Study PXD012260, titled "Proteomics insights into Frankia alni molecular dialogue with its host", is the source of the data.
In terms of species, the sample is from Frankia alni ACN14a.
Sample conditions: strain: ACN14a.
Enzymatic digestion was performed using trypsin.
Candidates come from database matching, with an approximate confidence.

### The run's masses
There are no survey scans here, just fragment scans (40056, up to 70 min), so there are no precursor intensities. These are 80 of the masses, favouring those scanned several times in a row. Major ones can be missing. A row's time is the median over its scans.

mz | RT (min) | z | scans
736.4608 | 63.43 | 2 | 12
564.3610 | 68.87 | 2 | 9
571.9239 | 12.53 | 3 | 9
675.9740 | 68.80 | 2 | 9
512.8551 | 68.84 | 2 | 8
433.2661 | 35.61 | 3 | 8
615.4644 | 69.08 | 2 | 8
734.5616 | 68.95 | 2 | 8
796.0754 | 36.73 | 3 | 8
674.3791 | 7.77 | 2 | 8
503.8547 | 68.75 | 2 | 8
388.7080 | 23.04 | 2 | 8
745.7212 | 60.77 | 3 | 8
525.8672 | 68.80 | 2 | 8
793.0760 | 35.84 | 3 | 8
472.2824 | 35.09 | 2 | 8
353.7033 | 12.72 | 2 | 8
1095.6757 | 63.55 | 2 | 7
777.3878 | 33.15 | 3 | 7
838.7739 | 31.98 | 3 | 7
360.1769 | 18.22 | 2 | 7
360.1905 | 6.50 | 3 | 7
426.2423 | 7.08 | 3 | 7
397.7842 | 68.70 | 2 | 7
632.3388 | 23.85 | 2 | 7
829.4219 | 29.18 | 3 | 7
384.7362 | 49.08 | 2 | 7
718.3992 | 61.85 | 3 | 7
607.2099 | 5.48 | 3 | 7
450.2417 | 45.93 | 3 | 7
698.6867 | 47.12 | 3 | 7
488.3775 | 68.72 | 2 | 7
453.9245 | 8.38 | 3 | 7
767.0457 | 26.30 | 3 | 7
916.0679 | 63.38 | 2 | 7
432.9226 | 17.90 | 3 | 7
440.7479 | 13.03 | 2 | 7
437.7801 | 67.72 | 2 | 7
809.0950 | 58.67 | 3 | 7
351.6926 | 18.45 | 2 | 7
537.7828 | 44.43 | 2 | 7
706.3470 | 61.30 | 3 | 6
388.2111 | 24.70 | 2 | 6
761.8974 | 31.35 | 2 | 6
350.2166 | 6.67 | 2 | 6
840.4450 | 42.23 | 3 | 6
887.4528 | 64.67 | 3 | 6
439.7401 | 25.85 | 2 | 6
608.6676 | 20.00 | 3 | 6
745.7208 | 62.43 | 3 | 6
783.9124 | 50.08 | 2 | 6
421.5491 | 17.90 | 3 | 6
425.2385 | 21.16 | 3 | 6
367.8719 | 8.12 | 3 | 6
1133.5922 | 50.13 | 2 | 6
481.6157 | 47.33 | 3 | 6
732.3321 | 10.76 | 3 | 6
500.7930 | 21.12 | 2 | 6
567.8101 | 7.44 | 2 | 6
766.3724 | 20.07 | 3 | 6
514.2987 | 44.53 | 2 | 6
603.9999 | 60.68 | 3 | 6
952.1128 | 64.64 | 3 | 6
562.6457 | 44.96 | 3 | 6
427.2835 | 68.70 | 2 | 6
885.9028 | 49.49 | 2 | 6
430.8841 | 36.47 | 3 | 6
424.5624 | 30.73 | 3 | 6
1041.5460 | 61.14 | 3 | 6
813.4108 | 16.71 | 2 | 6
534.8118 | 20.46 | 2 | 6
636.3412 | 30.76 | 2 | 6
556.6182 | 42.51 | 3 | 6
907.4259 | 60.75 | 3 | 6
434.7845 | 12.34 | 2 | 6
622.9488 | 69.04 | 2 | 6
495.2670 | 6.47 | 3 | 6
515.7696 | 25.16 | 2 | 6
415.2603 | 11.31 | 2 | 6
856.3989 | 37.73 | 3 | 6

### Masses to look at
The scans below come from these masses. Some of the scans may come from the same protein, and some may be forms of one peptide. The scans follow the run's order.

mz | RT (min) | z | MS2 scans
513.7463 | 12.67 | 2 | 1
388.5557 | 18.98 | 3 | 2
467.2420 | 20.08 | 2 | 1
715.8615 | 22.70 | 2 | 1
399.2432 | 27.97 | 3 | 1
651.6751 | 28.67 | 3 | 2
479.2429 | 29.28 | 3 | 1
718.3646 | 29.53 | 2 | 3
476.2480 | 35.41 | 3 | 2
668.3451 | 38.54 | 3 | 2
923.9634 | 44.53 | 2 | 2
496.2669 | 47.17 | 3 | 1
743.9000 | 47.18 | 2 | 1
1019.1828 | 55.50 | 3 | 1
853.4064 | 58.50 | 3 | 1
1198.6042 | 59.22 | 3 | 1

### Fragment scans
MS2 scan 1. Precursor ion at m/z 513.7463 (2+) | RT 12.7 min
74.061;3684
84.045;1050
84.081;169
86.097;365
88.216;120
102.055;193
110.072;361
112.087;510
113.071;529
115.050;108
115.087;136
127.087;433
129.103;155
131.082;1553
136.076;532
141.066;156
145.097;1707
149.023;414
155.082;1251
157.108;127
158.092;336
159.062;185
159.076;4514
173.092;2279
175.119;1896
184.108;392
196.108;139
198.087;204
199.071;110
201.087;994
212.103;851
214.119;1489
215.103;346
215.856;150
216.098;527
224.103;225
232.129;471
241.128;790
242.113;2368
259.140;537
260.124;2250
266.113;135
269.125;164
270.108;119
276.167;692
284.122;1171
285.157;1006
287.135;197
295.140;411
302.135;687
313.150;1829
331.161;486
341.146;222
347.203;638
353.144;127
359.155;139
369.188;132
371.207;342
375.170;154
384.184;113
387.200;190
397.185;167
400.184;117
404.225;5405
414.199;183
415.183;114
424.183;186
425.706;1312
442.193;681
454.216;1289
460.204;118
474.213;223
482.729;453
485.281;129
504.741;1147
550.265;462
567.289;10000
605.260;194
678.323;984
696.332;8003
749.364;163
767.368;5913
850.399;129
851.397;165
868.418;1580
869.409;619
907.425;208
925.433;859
Candidate peptides: {"TGTAEYGATR": "almost certain"}
Source protein: GMP synthase [glutamine-hydrolyzing] (guaA, Q0RRK6)
Peaks accounted for: 175.119: y1, 276.167: y2, 347.203: y3, 404.225: y4, 567.289: y5, 696.332: y6, 767.368: y7, 384.184: y7(2+), 868.418: y8, 925.433: y9, 159.076: b2, 260.124: b3, 331.161: b4, 460.204: b5, 157.108: y1-H2O, 158.092: y1-NH3, 259.140: y2-NH3, 387.200: y4-NH3, 550.265: y5-NH3, 678.323: y6-H2O, 749.364: y7-H2O, 850.399: y8-H2O, 851.397: y8-NH3, 425.706: y8-H2O(2+), 907.425: y9-H2O, 454.216: y9-H2O(2+), 141.066: b2-H2O, 242.113: b3-H2O, 313.150: b4-H2O, 442.193: b5-H2O, 605.260: b6-H2O, 74.061: a1, 131.082: a2, 232.129: a3, 504.741: precursor-H2O(2+), 145.097: int. TA-CO, 155.082: int. TA-H2O, 173.092: int. TA, 201.087: int. AE, 284.122: int. TAE-H2O, 302.135: int. TAE, 359.155: int. GTAE, 84.045: imm E-H2O, 102.055: imm E, 112.087: imm R-NH3, 136.076: imm Y

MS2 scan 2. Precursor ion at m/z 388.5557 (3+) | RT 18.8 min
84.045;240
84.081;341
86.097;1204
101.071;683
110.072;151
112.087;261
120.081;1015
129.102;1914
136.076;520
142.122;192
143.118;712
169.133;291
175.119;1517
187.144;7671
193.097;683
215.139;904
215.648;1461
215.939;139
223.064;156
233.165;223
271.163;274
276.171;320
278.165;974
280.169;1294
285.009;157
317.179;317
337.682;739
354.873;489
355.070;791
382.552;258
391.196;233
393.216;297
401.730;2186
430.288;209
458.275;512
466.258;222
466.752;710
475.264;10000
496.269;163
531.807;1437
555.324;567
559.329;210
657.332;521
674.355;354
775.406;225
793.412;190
Candidate peptides: {"TLFKDEVRR": "almost certain"}
Source protein: GMP synthase [glutamine-hydrolyzing] (guaA, Q0RRK6)
Peaks accounted for: 175.119: y1, 430.288: y3, 215.648: y3(2+), 559.329: y4, 280.169: y4(2+), 674.355: y5, 337.682: y5(2+), 401.730: y6(2+), 475.264: y7(2+), 317.179: y7(3+), 531.807: y8(2+), 354.873: y8(3+), 215.139: b2, 271.163: y4-H2O(2+), 657.332: y5-NH3, 393.216: y6-NH3(2+), 466.258: y7-H2O(2+), 466.752: y7-NH3(2+), 187.144: a2, 382.552: precursor-H2O(3+), 276.171: int. FK, 391.196: int. FKD, 84.045: imm E-H2O, 84.081: imm K-NH3, 86.097: imm L/I, 112.087: imm R-NH3, 120.081: imm F

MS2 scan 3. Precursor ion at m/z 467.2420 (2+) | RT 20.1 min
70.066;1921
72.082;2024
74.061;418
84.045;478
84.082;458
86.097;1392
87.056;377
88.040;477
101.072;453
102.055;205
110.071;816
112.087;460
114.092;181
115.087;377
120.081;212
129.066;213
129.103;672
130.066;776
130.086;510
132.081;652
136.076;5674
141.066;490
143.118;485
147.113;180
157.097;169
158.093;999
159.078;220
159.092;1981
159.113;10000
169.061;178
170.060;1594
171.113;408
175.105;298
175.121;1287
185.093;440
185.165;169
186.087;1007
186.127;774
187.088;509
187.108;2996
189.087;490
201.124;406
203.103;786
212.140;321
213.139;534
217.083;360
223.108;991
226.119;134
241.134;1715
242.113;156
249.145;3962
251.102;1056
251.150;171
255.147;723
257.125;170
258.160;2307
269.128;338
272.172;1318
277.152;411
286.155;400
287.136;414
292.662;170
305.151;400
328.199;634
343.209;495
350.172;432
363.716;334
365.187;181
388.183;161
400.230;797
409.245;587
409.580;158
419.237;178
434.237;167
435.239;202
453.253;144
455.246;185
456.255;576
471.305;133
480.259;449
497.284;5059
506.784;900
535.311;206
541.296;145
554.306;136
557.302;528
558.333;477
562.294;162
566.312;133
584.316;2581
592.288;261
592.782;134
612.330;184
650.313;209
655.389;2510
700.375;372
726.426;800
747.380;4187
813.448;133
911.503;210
Candidate peptides: {"SVYSPGAPR": "almost certain"}
Source protein: GMP synthase [glutamine-hydrolyzing] (guaA, Q0RRK6)
Peaks accounted for: 175.121: y1, 272.172: y2, 343.209: y3, 400.230: y4, 497.284: y5, 249.145: y5(2+), 584.316: y6, 292.662: y6(2+), 747.380: y7, 187.108: b2, 350.172: b3, 158.093: y1-NH3, 255.147: y2-NH3, 480.259: y5-NH3, 365.187: y7-H2O(2+), 159.113: a2, 101.072: int. GA-CO, 129.066: int. GA, 157.097: int. SP-CO, 185.093: int. SP, 223.108: int. YS-CO, 226.119: int. PGA, 242.113: int. SPG, 251.102: int. YS, 70.066: imm P, 72.082: imm V, 112.087: imm R-NH3, 136.076: imm Y

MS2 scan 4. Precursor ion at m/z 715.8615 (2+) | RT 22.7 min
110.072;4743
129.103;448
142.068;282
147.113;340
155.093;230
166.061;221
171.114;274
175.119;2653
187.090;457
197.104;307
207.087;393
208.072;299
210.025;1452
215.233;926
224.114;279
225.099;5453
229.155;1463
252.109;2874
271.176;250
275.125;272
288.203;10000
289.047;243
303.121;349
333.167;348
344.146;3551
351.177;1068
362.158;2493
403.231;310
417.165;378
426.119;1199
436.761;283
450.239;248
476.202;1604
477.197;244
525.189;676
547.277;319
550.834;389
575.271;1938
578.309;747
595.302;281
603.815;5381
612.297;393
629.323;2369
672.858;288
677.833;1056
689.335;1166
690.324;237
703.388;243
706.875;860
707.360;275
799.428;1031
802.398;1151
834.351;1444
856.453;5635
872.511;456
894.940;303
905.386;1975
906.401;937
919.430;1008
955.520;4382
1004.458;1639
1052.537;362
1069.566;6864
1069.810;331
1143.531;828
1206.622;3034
Candidate peptides: {"SHHNVGGLPEDLR": "almost certain"}
Source protein: GMP synthase [glutamine-hydrolyzing] (guaA, Q0RRK6)
Peaks accounted for: 175.119: y1, 288.203: y2, 403.231: y3, 629.323: y5, 799.428: y7, 856.453: y8, 955.520: y9, 1069.566: y10, 1206.622: y11, 603.815: y11(2+), 225.099: b2, 362.158: b3, 476.202: b4, 575.271: b5, 802.398: b8, 1143.531: b11, 271.176: y2-NH3, 612.297: y5-NH3, 1052.537: y10-NH3, 595.302: y11-NH3(2+), 207.087: b2-H2O, 344.146: b3-H2O, 197.104: a2, 547.277: a5, 171.114: int. GL, 224.114: int. HN-CO, 252.109: int. HN, 275.125: int. HH, 351.177: int. HNV, 110.072: imm H

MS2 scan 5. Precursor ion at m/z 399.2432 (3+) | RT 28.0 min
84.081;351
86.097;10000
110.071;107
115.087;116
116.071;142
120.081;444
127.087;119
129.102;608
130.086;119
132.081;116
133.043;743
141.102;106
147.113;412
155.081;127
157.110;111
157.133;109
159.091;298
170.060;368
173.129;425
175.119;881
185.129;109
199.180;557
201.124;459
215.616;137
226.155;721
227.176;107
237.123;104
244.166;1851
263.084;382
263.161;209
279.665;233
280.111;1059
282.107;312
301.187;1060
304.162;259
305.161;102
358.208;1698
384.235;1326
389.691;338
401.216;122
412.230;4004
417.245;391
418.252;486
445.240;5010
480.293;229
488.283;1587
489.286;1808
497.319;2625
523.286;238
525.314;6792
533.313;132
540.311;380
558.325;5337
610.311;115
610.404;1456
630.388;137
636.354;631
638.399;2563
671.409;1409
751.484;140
Candidate peptides: {"RPSALILSGGPK": "almost certain"}
Source protein: GMP synthase [glutamine-hydrolyzing] (guaA, Q0RRK6)
Peaks accounted for: 147.113: y1, 244.166: y2, 301.187: y3, 358.208: y4, 445.240: y5, 558.325: y6, 279.665: y6(2+), 671.409: y7, 412.230: b4, 525.314: b5, 263.161: b5(2+), 638.399: b6, 751.484: b7, 129.102: y1-H2O, 130.086: y1-NH3, 226.155: y2-H2O, 540.311: y6-H2O, 384.235: y8-NH3(2+), 497.319: a5, 610.404: a6, 127.087: int. GP-CO, 155.081: int. GP, 157.133: int. AL-CO, 173.129: int. LS-CO, 185.129: int. AL, 199.180: int. LI-CO, 201.124: int. LS, 227.176: int. LI, 84.081: imm K-NH3, 86.097: imm L/I

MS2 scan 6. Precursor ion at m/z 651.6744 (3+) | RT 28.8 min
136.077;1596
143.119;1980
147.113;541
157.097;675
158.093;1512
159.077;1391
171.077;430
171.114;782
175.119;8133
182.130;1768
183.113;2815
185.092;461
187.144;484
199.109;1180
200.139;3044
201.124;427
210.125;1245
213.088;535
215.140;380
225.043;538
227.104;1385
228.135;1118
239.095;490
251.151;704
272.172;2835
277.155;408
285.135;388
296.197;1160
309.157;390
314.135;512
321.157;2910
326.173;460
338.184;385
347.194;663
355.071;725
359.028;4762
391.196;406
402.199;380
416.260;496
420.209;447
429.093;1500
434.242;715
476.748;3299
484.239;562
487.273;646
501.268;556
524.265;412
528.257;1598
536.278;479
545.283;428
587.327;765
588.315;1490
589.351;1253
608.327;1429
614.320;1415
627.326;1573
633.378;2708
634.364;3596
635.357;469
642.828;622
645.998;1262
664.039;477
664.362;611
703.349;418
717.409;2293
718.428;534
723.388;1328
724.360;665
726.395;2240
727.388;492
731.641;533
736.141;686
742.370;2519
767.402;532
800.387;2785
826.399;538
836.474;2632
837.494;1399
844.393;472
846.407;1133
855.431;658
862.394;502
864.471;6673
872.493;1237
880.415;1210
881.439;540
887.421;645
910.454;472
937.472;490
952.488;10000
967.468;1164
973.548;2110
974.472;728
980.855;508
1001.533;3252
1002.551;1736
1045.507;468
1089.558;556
Candidate peptides: {"RLYGVQFHPEVVHSER": "almost certain"}
Source protein: GMP synthase [glutamine-hydrolyzing] (guaA, Q0RRK6)
Peaks accounted for: 175.119: y1, 391.196: y3, 528.257: y4, 627.326: y5, 726.395: y6, 855.431: y7, 952.488: y8, 476.748: y8(2+), 1089.558: y9, 545.283: y9(2+), 589.351: b5, 717.409: b6, 864.471: b7, 1001.533: b8, 501.268: b8(2+), 614.320: b10(2+), 158.093: y1-NH3, 536.278: y9-H2O(2+), 881.439: b15-NH3(2+), 973.548: a8, 645.998: precursor-NH3(3+), 326.173: int. PEV, 136.077: imm Y

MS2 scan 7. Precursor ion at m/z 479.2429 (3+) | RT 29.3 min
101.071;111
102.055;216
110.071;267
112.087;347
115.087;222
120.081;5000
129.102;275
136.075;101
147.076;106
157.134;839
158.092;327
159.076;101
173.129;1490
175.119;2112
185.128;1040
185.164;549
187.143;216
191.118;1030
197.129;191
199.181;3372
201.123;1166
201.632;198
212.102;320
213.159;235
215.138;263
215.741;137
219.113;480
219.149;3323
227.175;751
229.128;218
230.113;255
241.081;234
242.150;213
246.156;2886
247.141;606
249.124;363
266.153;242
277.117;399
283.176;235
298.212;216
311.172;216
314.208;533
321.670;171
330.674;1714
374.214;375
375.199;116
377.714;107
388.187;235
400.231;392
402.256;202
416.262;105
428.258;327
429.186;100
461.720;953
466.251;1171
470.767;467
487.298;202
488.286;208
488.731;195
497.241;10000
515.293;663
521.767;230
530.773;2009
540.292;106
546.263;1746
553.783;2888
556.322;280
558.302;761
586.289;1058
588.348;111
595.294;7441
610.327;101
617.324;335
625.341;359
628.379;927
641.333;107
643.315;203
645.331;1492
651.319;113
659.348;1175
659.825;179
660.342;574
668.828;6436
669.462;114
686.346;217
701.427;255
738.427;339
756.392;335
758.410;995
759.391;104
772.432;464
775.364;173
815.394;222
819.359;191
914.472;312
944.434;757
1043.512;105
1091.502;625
Candidate peptides: {"VFEESARELEAR": "almost certain"}
Source protein: GMP synthase [glutamine-hydrolyzing] (guaA, Q0RRK6)
Peaks accounted for: 175.119: y1, 246.156: y2, 375.199: y3, 488.286: y4, 617.324: y5, 466.251: y8(2+), 530.773: y9(2+), 595.294: y10(2+), 668.828: y11(2+), 247.141: b2, 158.092: y1-NH3, 229.128: y2-NH3, 756.392: y6-NH3, 914.472: y8-NH3, 521.767: y9-H2O(2+), 586.289: y10-H2O(2+), 659.825: y11-H2O(2+), 1043.512: b9-H2O, 219.149: a2, 159.076: int. SA, 249.124: int. FE-CO, 277.117: int. FE, 102.055: imm E, 112.087: imm R-NH3, 120.081: imm F
Likely co-fragmented peptide: ALLTGTPAGR (2+, m/z 478.78): 185.128: b2, 298.212: b3, 400.231: y4, 558.302: y6, 659.348: y7, 772.432: y8

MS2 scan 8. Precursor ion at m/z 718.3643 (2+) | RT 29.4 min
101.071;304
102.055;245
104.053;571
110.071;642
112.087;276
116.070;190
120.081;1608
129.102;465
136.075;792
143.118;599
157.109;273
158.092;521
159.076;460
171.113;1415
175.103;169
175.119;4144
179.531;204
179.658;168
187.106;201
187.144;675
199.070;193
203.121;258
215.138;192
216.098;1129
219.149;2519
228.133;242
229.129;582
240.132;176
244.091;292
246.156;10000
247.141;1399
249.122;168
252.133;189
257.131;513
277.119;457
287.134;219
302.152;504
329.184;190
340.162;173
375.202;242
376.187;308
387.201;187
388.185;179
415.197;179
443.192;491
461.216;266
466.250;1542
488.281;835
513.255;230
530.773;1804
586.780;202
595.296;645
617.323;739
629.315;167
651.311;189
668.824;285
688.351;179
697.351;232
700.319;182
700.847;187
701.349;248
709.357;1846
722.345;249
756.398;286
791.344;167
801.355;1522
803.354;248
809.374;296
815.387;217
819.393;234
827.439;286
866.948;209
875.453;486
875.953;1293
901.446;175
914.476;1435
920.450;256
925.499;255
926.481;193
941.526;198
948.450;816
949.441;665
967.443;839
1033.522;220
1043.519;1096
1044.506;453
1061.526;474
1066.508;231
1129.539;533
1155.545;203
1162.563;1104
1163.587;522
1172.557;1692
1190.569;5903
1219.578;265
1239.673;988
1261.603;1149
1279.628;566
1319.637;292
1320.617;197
The same neutral mass as scan 7, at another charge and at about the same time. Recurring here: scan 7's y2, y3, y4, y5, y8(2+), y9(2+), y10(2+) and y11(2+).
Candidate peptides: {"VFEESARELEAR": "almost certain"}
Source protein: GMP synthase [glutamine-hydrolyzing] (guaA, Q0RRK6)
Peaks accounted for: 175.119: y1, 246.156: y2, 375.202: y3, 488.281: y4, 617.323: y5, 466.250: y8(2+), 530.773: y9(2+), 595.296: y10(2+), 668.824: y11(2+), 247.141: b2, 376.187: b3, 819.393: b7, 948.450: b8, 1061.526: b9, 1190.569: b10, 1261.603: b11, 157.109: y1-H2O, 158.092: y1-NH3, 229.129: y2-NH3, 756.398: y6-NH3, 827.439: y7-NH3, 914.476: y8-NH3, 1319.637: y11-NH3, 1043.519: b9-H2O, 1044.506: b9-NH3, 1172.557: b10-H2O, 586.780: b10-H2O(2+), 219.149: a2, 920.450: a8, 709.357: precursor-H2O(2+), 159.076: int. SA, 249.122: int. FE-CO, 277.119: int. FE, 102.055: imm E, 112.087: imm R-NH3, 120.081: imm F

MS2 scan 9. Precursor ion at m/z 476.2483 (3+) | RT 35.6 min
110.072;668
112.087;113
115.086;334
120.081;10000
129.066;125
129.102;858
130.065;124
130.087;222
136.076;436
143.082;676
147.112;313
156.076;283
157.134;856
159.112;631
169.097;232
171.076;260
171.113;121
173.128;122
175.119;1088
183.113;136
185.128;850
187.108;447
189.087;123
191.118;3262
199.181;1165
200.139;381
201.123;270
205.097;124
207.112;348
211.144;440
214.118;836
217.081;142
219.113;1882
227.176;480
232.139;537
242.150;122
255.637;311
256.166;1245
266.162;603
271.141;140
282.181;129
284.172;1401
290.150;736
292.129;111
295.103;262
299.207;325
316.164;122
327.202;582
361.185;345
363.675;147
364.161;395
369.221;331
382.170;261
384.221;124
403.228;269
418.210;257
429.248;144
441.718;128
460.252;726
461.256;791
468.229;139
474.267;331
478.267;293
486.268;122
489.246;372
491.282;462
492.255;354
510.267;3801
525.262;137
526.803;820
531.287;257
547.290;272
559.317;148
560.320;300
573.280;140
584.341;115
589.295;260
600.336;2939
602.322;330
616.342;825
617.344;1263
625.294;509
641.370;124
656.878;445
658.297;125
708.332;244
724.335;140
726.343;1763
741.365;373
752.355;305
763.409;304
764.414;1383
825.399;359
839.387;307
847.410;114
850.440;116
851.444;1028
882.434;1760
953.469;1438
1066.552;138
Candidate peptides: {"FAAALAGVTDPEHK": "almost certain"}
Source protein: GMP synthase [glutamine-hydrolyzing] (guaA, Q0RRK6)
Peaks accounted for: 147.112: y1, 284.172: y2, 207.112: y3(2+), 510.267: y4, 255.637: y4(2+), 625.294: y5, 726.343: y6, 363.675: y6(2+), 882.434: y8, 441.718: y8(2+), 953.469: y9, 1066.552: y10, 219.113: b2, 290.150: b3, 361.185: b4, 474.267: b5, 602.322: b7, 129.102: y1-H2O, 130.087: y1-NH3, 266.162: y2-H2O, 492.255: y4-H2O, 708.332: y6-H2O, 468.229: y9-H2O(2+), 525.262: y10-NH3(2+), 191.118: a2, 115.086: int. AA-CO, 129.066: int. AG, 143.082: int. AA, 157.134: int. AL-CO, 173.128: int. VT-CO, 183.113: int. VT-H2O, 185.128: int. AL, 189.087: int. TD-CO, 201.123: int. VT, 214.118: int. AAA, 217.081: int. TD, 242.150: int. LAG, 256.166: int. AAL, 327.202: int. AAAL, 364.161: int. PEH, 110.072: imm H, 120.081: imm F
Likely co-fragmented peptide: VSFGVGVER (2+, m/z 475.26): 175.119: y1, 187.108: b2, 403.228: y3, 460.252: y4, 547.290: b6, 559.317: y5, 616.342: y6, 763.409: y7, 850.440: y8

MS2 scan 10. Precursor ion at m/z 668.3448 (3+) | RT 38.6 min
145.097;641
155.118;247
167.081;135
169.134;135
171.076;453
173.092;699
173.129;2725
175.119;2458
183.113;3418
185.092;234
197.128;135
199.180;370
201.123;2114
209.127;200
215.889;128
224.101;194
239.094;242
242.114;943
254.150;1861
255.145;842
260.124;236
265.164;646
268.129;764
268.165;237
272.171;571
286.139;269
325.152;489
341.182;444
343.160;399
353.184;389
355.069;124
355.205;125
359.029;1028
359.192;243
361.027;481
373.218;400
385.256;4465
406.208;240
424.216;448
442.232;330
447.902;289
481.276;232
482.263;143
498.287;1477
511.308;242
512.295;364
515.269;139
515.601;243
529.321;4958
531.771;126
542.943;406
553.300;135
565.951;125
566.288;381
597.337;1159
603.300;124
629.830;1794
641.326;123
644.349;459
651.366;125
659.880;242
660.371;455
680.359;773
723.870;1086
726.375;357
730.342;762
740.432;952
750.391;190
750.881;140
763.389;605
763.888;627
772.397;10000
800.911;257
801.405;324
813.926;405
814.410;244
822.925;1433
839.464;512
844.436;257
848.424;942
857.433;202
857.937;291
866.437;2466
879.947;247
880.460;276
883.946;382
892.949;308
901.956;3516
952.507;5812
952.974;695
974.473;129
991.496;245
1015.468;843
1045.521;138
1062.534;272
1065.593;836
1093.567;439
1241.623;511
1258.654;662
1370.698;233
Candidate peptides: {"VTASTPSTPVAAFEDPTRR": "almost certain"}
Source protein: GMP synthase [glutamine-hydrolyzing] (guaA, Q0RRK6)
Peaks accounted for: 175.119: y1, 529.321: y4, 265.164: y4(2+), 644.349: y5, 991.496: y8, 1062.534: y9, 531.771: y9(2+), 1258.654: y11, 629.830: y11(2+), 680.359: y12(2+), 723.870: y13(2+), 772.397: y14(2+), 822.925: y15(2+), 866.437: y16(2+), 901.956: y17(2+), 201.123: b2, 359.192: b4, 511.308: y4-H2O, 512.295: y4-NH3, 974.473: y8-NH3, 1241.623: y11-NH3, 763.389: y14-H2O(2+), 763.888: y14-NH3(2+), 814.410: y15-NH3(2+), 857.433: y16-H2O(2+), 892.949: y17-H2O(2+), 183.113: b2-H2O, 254.150: b3-H2O, 341.182: b4-H2O, 442.232: b5-H2O, 173.129: a2, 145.097: int. TA-CO, 167.081: int. PS-H2O, 169.134: int. PV-CO, 173.092: int. TA, 185.092: int. PS, 197.128: int. PV, 242.114: int. TAS-H2O, 260.124: int. TAS, 268.129: int. STP-H2O, 268.165: int. PVA, 286.139: int. STP, 482.263: int. PSTPV, 553.300: int. PSTPVA, 857.937: y16-H2O(2+) 13C

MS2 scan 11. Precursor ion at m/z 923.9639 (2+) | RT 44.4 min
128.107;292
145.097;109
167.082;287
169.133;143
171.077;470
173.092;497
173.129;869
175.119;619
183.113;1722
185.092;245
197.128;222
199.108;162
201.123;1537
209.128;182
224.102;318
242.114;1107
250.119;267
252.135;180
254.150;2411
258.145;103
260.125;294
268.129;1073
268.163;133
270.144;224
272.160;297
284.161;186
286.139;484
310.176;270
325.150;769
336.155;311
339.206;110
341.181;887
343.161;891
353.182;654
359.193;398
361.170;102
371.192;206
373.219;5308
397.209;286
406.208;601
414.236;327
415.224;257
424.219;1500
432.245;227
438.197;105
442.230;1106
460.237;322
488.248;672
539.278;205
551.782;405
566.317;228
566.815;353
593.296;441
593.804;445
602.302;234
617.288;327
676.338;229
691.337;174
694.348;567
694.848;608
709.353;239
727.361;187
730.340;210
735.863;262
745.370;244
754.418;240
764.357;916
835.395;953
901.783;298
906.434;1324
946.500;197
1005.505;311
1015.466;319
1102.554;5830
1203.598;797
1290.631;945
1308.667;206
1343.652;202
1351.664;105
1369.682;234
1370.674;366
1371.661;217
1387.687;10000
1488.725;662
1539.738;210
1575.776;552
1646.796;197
Relative to scan 10, the neutral mass is about 156.10 Da lighter. Shared peaks include that scan's b2, b4 and y1. Shifted by that mass: scan 10's y4 to 373.219 (y3 here), y5 to 488.248 (y4 here), y8 to 835.395 (y7 here), y9 to 906.434 (y8 here), y11 to 1102.554 (y10 here).
Candidate peptides: {"VTASTPSTPVAAFEDPTR": "almost certain"}
Source protein: GMP synthase [glutamine-hydrolyzing] (guaA, Q0RRK6)
Peaks accounted for: 175.119: y1, 373.219: y3, 488.248: y4, 617.288: y5, 764.357: y6, 835.395: y7, 906.434: y8, 1005.505: y9, 1102.554: y10, 551.782: y10(2+), 1203.598: y11, 602.302: y11(2+), 1290.631: y12, 1387.687: y13, 694.348: y13(2+), 1488.725: y14, 1575.776: y15, 1646.796: y16, 201.123: b2, 272.160: b3, 359.193: b4, 460.237: b5, 745.370: b8, 593.296: y11-H2O(2+), 1369.682: y13-H2O, 1370.674: y13-NH3, 735.863: y14-H2O(2+), 183.113: b2-H2O, 254.150: b3-H2O, 341.181: b4-H2O, 442.230: b5-H2O, 539.278: b6-H2O, 727.361: b8-H2O, 173.129: a2, 432.245: a5, 145.097: int. TA-CO, 167.082: int. PS-H2O, 169.133: int. PV-CO, 173.092: int. TA, 185.092: int. PS, 197.128: int. PV, 199.108: int. TP, 242.114: int. TAS-H2O, 260.125: int. TAS, 268.129: int. STP-H2O, 286.139: int. STP, 339.206: int. PVAA, 361.170: int. TAST, 694.848: y13(2+) 13C

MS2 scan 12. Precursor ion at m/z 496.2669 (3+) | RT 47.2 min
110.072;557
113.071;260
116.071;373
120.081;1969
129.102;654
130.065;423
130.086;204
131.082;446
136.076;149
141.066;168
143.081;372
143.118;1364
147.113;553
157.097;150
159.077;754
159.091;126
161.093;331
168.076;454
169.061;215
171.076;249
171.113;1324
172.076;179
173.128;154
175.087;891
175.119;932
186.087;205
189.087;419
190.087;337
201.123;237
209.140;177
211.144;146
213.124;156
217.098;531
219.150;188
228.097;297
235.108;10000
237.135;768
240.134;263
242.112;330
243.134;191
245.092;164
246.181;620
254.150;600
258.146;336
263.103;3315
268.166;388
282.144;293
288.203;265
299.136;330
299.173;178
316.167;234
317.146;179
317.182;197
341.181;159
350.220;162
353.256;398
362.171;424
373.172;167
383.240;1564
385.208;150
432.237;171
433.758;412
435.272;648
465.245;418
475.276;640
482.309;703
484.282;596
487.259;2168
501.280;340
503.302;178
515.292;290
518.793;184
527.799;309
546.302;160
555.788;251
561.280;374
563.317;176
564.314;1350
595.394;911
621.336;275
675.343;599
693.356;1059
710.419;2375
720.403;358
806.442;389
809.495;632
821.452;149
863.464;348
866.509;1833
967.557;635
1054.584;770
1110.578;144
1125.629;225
Candidate peptides: {"DFVASTGVDLVHVK": "almost certain"}
Source protein: GMP synthase [glutamine-hydrolyzing] (guaA, Q0RRK6)
Peaks accounted for: 147.113: y1, 246.181: y2, 383.240: y3, 482.309: y4, 595.394: y5, 710.419: y6, 809.495: y7, 866.509: y8, 433.758: y8(2+), 967.557: y9, 484.282: y9(2+), 1054.584: y10, 527.799: y10(2+), 1125.629: y11, 563.317: y11(2+), 263.103: b2, 362.171: b3, 129.102: y1-H2O, 130.086: y1-NH3, 475.276: y9-H2O(2+), 518.793: y10-H2O(2+), 245.092: b2-H2O, 235.108: a2, 131.082: int. AS-CO, 141.066: int. AS-H2O, 143.118: int. VA-CO, 157.097: int. GV, 159.077: int. AS, 161.093: int. ST-CO, 171.076: int. ST-H2O, 171.113: int. VA, 189.087: int. ST, 209.140: int. VH-CO, 237.135: int. VH, 240.134: int. VAS-H2O, 258.146: int. VAS, 317.146: int. ASTG, 350.220: int. LVH, 373.172: int. TGVD, 385.208: int. GVDL, 465.245: int. DLVH, 110.072: imm H, 120.081: imm F

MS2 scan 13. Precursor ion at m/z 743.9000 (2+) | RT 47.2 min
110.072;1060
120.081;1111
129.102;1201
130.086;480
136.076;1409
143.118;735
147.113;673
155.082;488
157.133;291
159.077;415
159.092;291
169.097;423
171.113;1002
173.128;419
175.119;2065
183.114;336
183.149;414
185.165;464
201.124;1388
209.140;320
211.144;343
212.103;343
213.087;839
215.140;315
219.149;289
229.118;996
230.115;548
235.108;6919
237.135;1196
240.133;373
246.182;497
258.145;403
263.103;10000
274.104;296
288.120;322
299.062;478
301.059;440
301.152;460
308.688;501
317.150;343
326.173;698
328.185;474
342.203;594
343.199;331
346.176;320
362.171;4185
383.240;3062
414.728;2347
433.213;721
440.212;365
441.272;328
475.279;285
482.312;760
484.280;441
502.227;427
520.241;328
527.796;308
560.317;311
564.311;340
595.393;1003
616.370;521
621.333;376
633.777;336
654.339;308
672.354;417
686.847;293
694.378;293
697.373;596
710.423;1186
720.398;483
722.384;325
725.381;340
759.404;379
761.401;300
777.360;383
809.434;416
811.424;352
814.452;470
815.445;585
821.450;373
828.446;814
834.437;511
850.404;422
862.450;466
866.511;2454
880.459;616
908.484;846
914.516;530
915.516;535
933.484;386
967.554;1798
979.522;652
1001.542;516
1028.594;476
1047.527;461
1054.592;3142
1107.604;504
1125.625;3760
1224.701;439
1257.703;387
The same neutral mass as scan 12, at another charge and at about the same time. The peaks in common include that scan's y5, y6, y8, y9, y9(2+), y10, y10(2+) and y11.
Candidate peptides: {"DFVASTGVDLVHVK": "almost certain"}
Source protein: GMP synthase [glutamine-hydrolyzing] (guaA, Q0RRK6)
Peaks accounted for: 147.113: y1, 246.182: y2, 383.240: y3, 482.312: y4, 595.393: y5, 710.423: y6, 866.511: y8, 967.554: y9, 484.280: y9(2+), 1054.592: y10, 527.796: y10(2+), 1125.625: y11, 1224.701: y12, 263.103: b2, 362.171: b3, 433.213: b4, 520.241: b5, 129.102: y1-H2O, 130.086: y1-NH3, 475.279: y9-H2O(2+), 1107.604: y11-H2O, 502.227: b5-H2O, 235.108: a2, 143.118: int. VA-CO, 159.077: int. AS, 171.113: int. VA, 201.124: int. DL-CO, 209.140: int. VH-CO, 229.118: int. DL, 237.135: int. VH, 240.133: int. VAS-H2O, 258.145: int. VAS, 328.185: int. VDL, 110.072: imm H, 120.081: imm F
Likely co-fragmented peptide: LPDLNATTIEAAEK (2+, m/z 743.39): 211.144: b2, 326.173: b3, 725.381: b7, 761.401: y7, 862.450: y8, 933.484: y9, 1047.527: y10

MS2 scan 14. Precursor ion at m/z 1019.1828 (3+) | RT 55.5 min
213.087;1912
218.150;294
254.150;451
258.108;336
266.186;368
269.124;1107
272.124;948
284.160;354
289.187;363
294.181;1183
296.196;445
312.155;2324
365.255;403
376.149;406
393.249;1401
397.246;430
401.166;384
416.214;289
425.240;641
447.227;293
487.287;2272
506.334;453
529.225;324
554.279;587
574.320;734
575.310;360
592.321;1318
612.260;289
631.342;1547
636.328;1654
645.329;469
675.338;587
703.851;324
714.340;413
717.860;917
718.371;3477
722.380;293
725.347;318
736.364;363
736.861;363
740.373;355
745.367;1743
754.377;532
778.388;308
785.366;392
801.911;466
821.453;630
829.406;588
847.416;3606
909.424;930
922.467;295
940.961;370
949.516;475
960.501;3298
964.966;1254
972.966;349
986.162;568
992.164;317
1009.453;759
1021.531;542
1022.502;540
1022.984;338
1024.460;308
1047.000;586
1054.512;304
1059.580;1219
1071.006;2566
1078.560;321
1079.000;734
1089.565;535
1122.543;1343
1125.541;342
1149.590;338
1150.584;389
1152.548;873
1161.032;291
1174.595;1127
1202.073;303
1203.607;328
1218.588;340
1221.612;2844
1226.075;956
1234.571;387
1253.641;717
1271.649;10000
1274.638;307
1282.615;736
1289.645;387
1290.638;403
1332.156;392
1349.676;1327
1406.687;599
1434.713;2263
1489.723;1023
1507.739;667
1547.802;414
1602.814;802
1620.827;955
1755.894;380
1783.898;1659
Candidate peptides: {"AEAEGATIEHLVQGTLYPDVIESGSPTAAK with an M+1 precursor": "almost certain"}
Source protein: GMP synthase [glutamine-hydrolyzing] (guaA, Q0RRK6)
Peaks accounted for: 218.150: y2, 289.187: y3, 487.287: y5, 574.320: y6, 631.342: y7, 718.371: y8, 847.416: y9, 960.501: y10, 1174.595: y12, 1271.649: y13, 636.328: y13(2+), 1434.713: y14, 717.860: y14(2+), 1547.802: y15, 272.124: b3, 401.166: b4, 529.225: b6, 1009.453: b10, 1122.543: b11, 1221.612: b12, 1349.676: b13, 675.338: b13(2+), 1406.687: b14, 703.851: b14(2+), 1507.739: b15, 754.377: b15(2+), 1620.827: b16, 1783.898: b17, 829.406: y9-H2O, 1253.641: y13-H2O, 612.260: b7-H2O, 725.347: b8-H2O, 1203.607: b12-H2O, 1489.723: b15-H2O, 745.367: b15-H2O(2+), 1602.814: b16-H2O, 801.911: b16-H2O(2+), 1755.894: a17, 213.087: int. PD, 258.108: int. AEG, 312.155: int. PDV, 376.149: int. YPD, 425.240: int. PDVI, 554.279: int. PDVIE

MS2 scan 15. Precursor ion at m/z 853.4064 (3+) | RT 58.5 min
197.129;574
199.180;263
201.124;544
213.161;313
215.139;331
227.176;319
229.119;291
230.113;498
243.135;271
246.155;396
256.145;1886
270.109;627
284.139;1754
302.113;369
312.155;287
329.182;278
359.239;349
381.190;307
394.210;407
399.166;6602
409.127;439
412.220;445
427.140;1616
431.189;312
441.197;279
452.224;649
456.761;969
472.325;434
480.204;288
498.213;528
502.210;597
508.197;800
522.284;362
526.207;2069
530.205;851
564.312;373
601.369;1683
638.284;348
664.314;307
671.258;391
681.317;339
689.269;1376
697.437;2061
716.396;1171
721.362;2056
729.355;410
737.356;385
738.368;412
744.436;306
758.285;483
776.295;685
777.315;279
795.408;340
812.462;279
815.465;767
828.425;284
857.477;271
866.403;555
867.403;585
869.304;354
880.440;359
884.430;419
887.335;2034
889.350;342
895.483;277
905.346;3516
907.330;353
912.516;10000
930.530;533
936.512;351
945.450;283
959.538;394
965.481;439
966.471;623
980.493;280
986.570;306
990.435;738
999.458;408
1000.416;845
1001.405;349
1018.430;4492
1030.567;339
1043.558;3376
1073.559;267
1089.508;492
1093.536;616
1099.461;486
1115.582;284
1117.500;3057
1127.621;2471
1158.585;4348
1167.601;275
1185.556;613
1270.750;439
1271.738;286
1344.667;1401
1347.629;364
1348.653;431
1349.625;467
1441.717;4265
Candidate peptides: {"EC(+57.02)HVYSEIVPWDMPVDEILAR": "almost certain"}
Source protein: GMP synthase [glutamine-hydrolyzing] (guaA, Q0RRK6)
Peaks accounted for: 246.155: y2, 359.239: y3, 472.325: y4, 601.369: y5, 716.396: y6, 815.465: y7, 912.516: y8, 456.761: y8(2+), 1043.558: y9, 522.284: y9(2+), 1158.585: y10, 1344.667: y11, 1441.717: y12, 721.362: y12(2+), 427.140: b3, 526.207: b4, 689.269: b5, 905.346: b7, 1018.430: b8, 1117.500: b9, 895.483: y8-NH3, 409.127: b3-H2O, 508.197: b4-H2O, 671.258: b5-H2O, 887.335: b7-H2O, 1000.416: b8-H2O, 498.213: a4, 990.435: a8, 1089.508: a9, 197.129: int. VP, 199.180: int. IL-CO, 213.161: int. IV, 215.139: int. EI-CO, 227.176: int. IL, 243.135: int. EI, 256.145: int. PW-CO, 284.139: int. PW, 302.113: int. WD, 312.155: int. PVD, 399.166: int. PWD, 441.197: int. PVDE, 530.205: int. PWDM

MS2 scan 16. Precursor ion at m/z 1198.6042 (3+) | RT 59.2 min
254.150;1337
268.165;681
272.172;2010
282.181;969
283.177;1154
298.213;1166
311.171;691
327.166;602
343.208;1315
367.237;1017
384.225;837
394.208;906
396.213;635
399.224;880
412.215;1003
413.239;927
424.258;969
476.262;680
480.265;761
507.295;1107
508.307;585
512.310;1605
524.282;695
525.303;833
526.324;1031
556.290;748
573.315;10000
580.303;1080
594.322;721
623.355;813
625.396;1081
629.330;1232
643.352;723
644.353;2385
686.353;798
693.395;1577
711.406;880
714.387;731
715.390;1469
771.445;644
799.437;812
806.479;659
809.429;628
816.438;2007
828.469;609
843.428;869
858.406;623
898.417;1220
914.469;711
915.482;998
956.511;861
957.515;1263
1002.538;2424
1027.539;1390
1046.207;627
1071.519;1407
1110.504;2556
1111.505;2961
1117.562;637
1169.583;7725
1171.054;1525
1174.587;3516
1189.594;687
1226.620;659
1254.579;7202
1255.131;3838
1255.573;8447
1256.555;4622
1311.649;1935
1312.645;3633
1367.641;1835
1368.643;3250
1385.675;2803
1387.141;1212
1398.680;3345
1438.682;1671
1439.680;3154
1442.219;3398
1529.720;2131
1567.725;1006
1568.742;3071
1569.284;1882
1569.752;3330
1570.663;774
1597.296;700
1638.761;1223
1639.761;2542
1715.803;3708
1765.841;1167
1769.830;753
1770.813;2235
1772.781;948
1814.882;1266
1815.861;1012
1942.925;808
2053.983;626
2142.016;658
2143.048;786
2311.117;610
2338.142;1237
Candidate peptides: {"LSVTGPGVLFDGLPVAQQVWMSHGDSVTAAPPGFR": "highly likely"}
Source protein: GMP synthase [glutamine-hydrolyzing] (guaA, Q0RRK6)
Peaks accounted for: 476.262: y4, 573.315: y5, 644.353: y6, 715.390: y7, 816.438: y8, 1002.538: y10, 1117.562: y11, 1174.587: y12, 1311.649: y13, 1398.680: y14, 1529.720: y15, 1715.803: y16, 858.406: y16(2+), 1814.882: y17, 1942.925: y18, 2142.016: y20, 1071.519: y20(2+), 2338.142: y22, 1169.583: y22(2+), 1385.675: y26(2+), 1442.219: y27(2+), 1597.296: y31(2+), 711.406: b8, 556.290: y5-NH3, 282.181: b3-H2O, 594.322: b7-H2O, 693.395: b8-H2O, 806.479: b9-H2O, 254.150: int. PGV, 268.165: int. GLP, 311.171: int. GPGV, 367.237: int. PGVL, 524.282: int. PVAQQ, 623.355: int. PVAQQV, 629.330: int. PGVLFD
Likely co-fragmented peptide: LAILDVMAEAIGSPDEMSAHAPR (2+, m/z 1197.59): 272.172: y2, 298.213: b3, 343.208: y3, 526.324: b5, 625.396: b6, 898.417: y8, 956.511: b9, 1110.504: y10, 1367.641: y13, 1438.682: y14, 1567.725: y15, 1638.761: y16

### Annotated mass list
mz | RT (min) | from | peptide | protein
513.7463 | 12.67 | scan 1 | TGTAEYGATR | guaA
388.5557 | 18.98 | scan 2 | TLFKDEVRR | guaA
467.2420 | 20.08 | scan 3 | SVYSPGAPR | guaA
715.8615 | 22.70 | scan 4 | SHHNVGGLPEDLR | guaA
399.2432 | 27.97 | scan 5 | RPSALILSGGPK | guaA
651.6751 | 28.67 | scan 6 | RLYGVQFHPEVVHSER | guaA
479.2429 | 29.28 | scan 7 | VFEESARELEAR | guaA
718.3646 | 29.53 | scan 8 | VFEESARELEAR | guaA
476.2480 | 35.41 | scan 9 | FAAALAGVTDPEHK | guaA
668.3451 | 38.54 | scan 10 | VTASTPSTPVAAFEDPTRR | guaA
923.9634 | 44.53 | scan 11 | VTASTPSTPVAAFEDPTR | guaA
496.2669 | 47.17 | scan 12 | DFVASTGVDLVHVK | guaA
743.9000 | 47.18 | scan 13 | DFVASTGVDLVHVK | guaA
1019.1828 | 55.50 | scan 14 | AEAEGATIEHLVQGTLYPDVIESGSPTAAK with an M+1 precursor | guaA
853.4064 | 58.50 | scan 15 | EC(+57.02)HVYSEIVPWDMPVDEILAR | guaA
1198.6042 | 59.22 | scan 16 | LSVTGPGVLFDGLPVAQQVWMSHGDSVTAAPPGFR | guaA

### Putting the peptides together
- Scans 1, 2, 3, 4, 5, 6, 7, 8, 9, 10, 11, 12, 13, 14, 15 and 16: 14 peptides of GMP synthase [glutamine-hydrolyzing] (guaA, Q0RRK6). These scans cover residues 68-109, 142-220, 307-320, 325-338, 349-390, 393-405 and 414-422 of its 562 residues.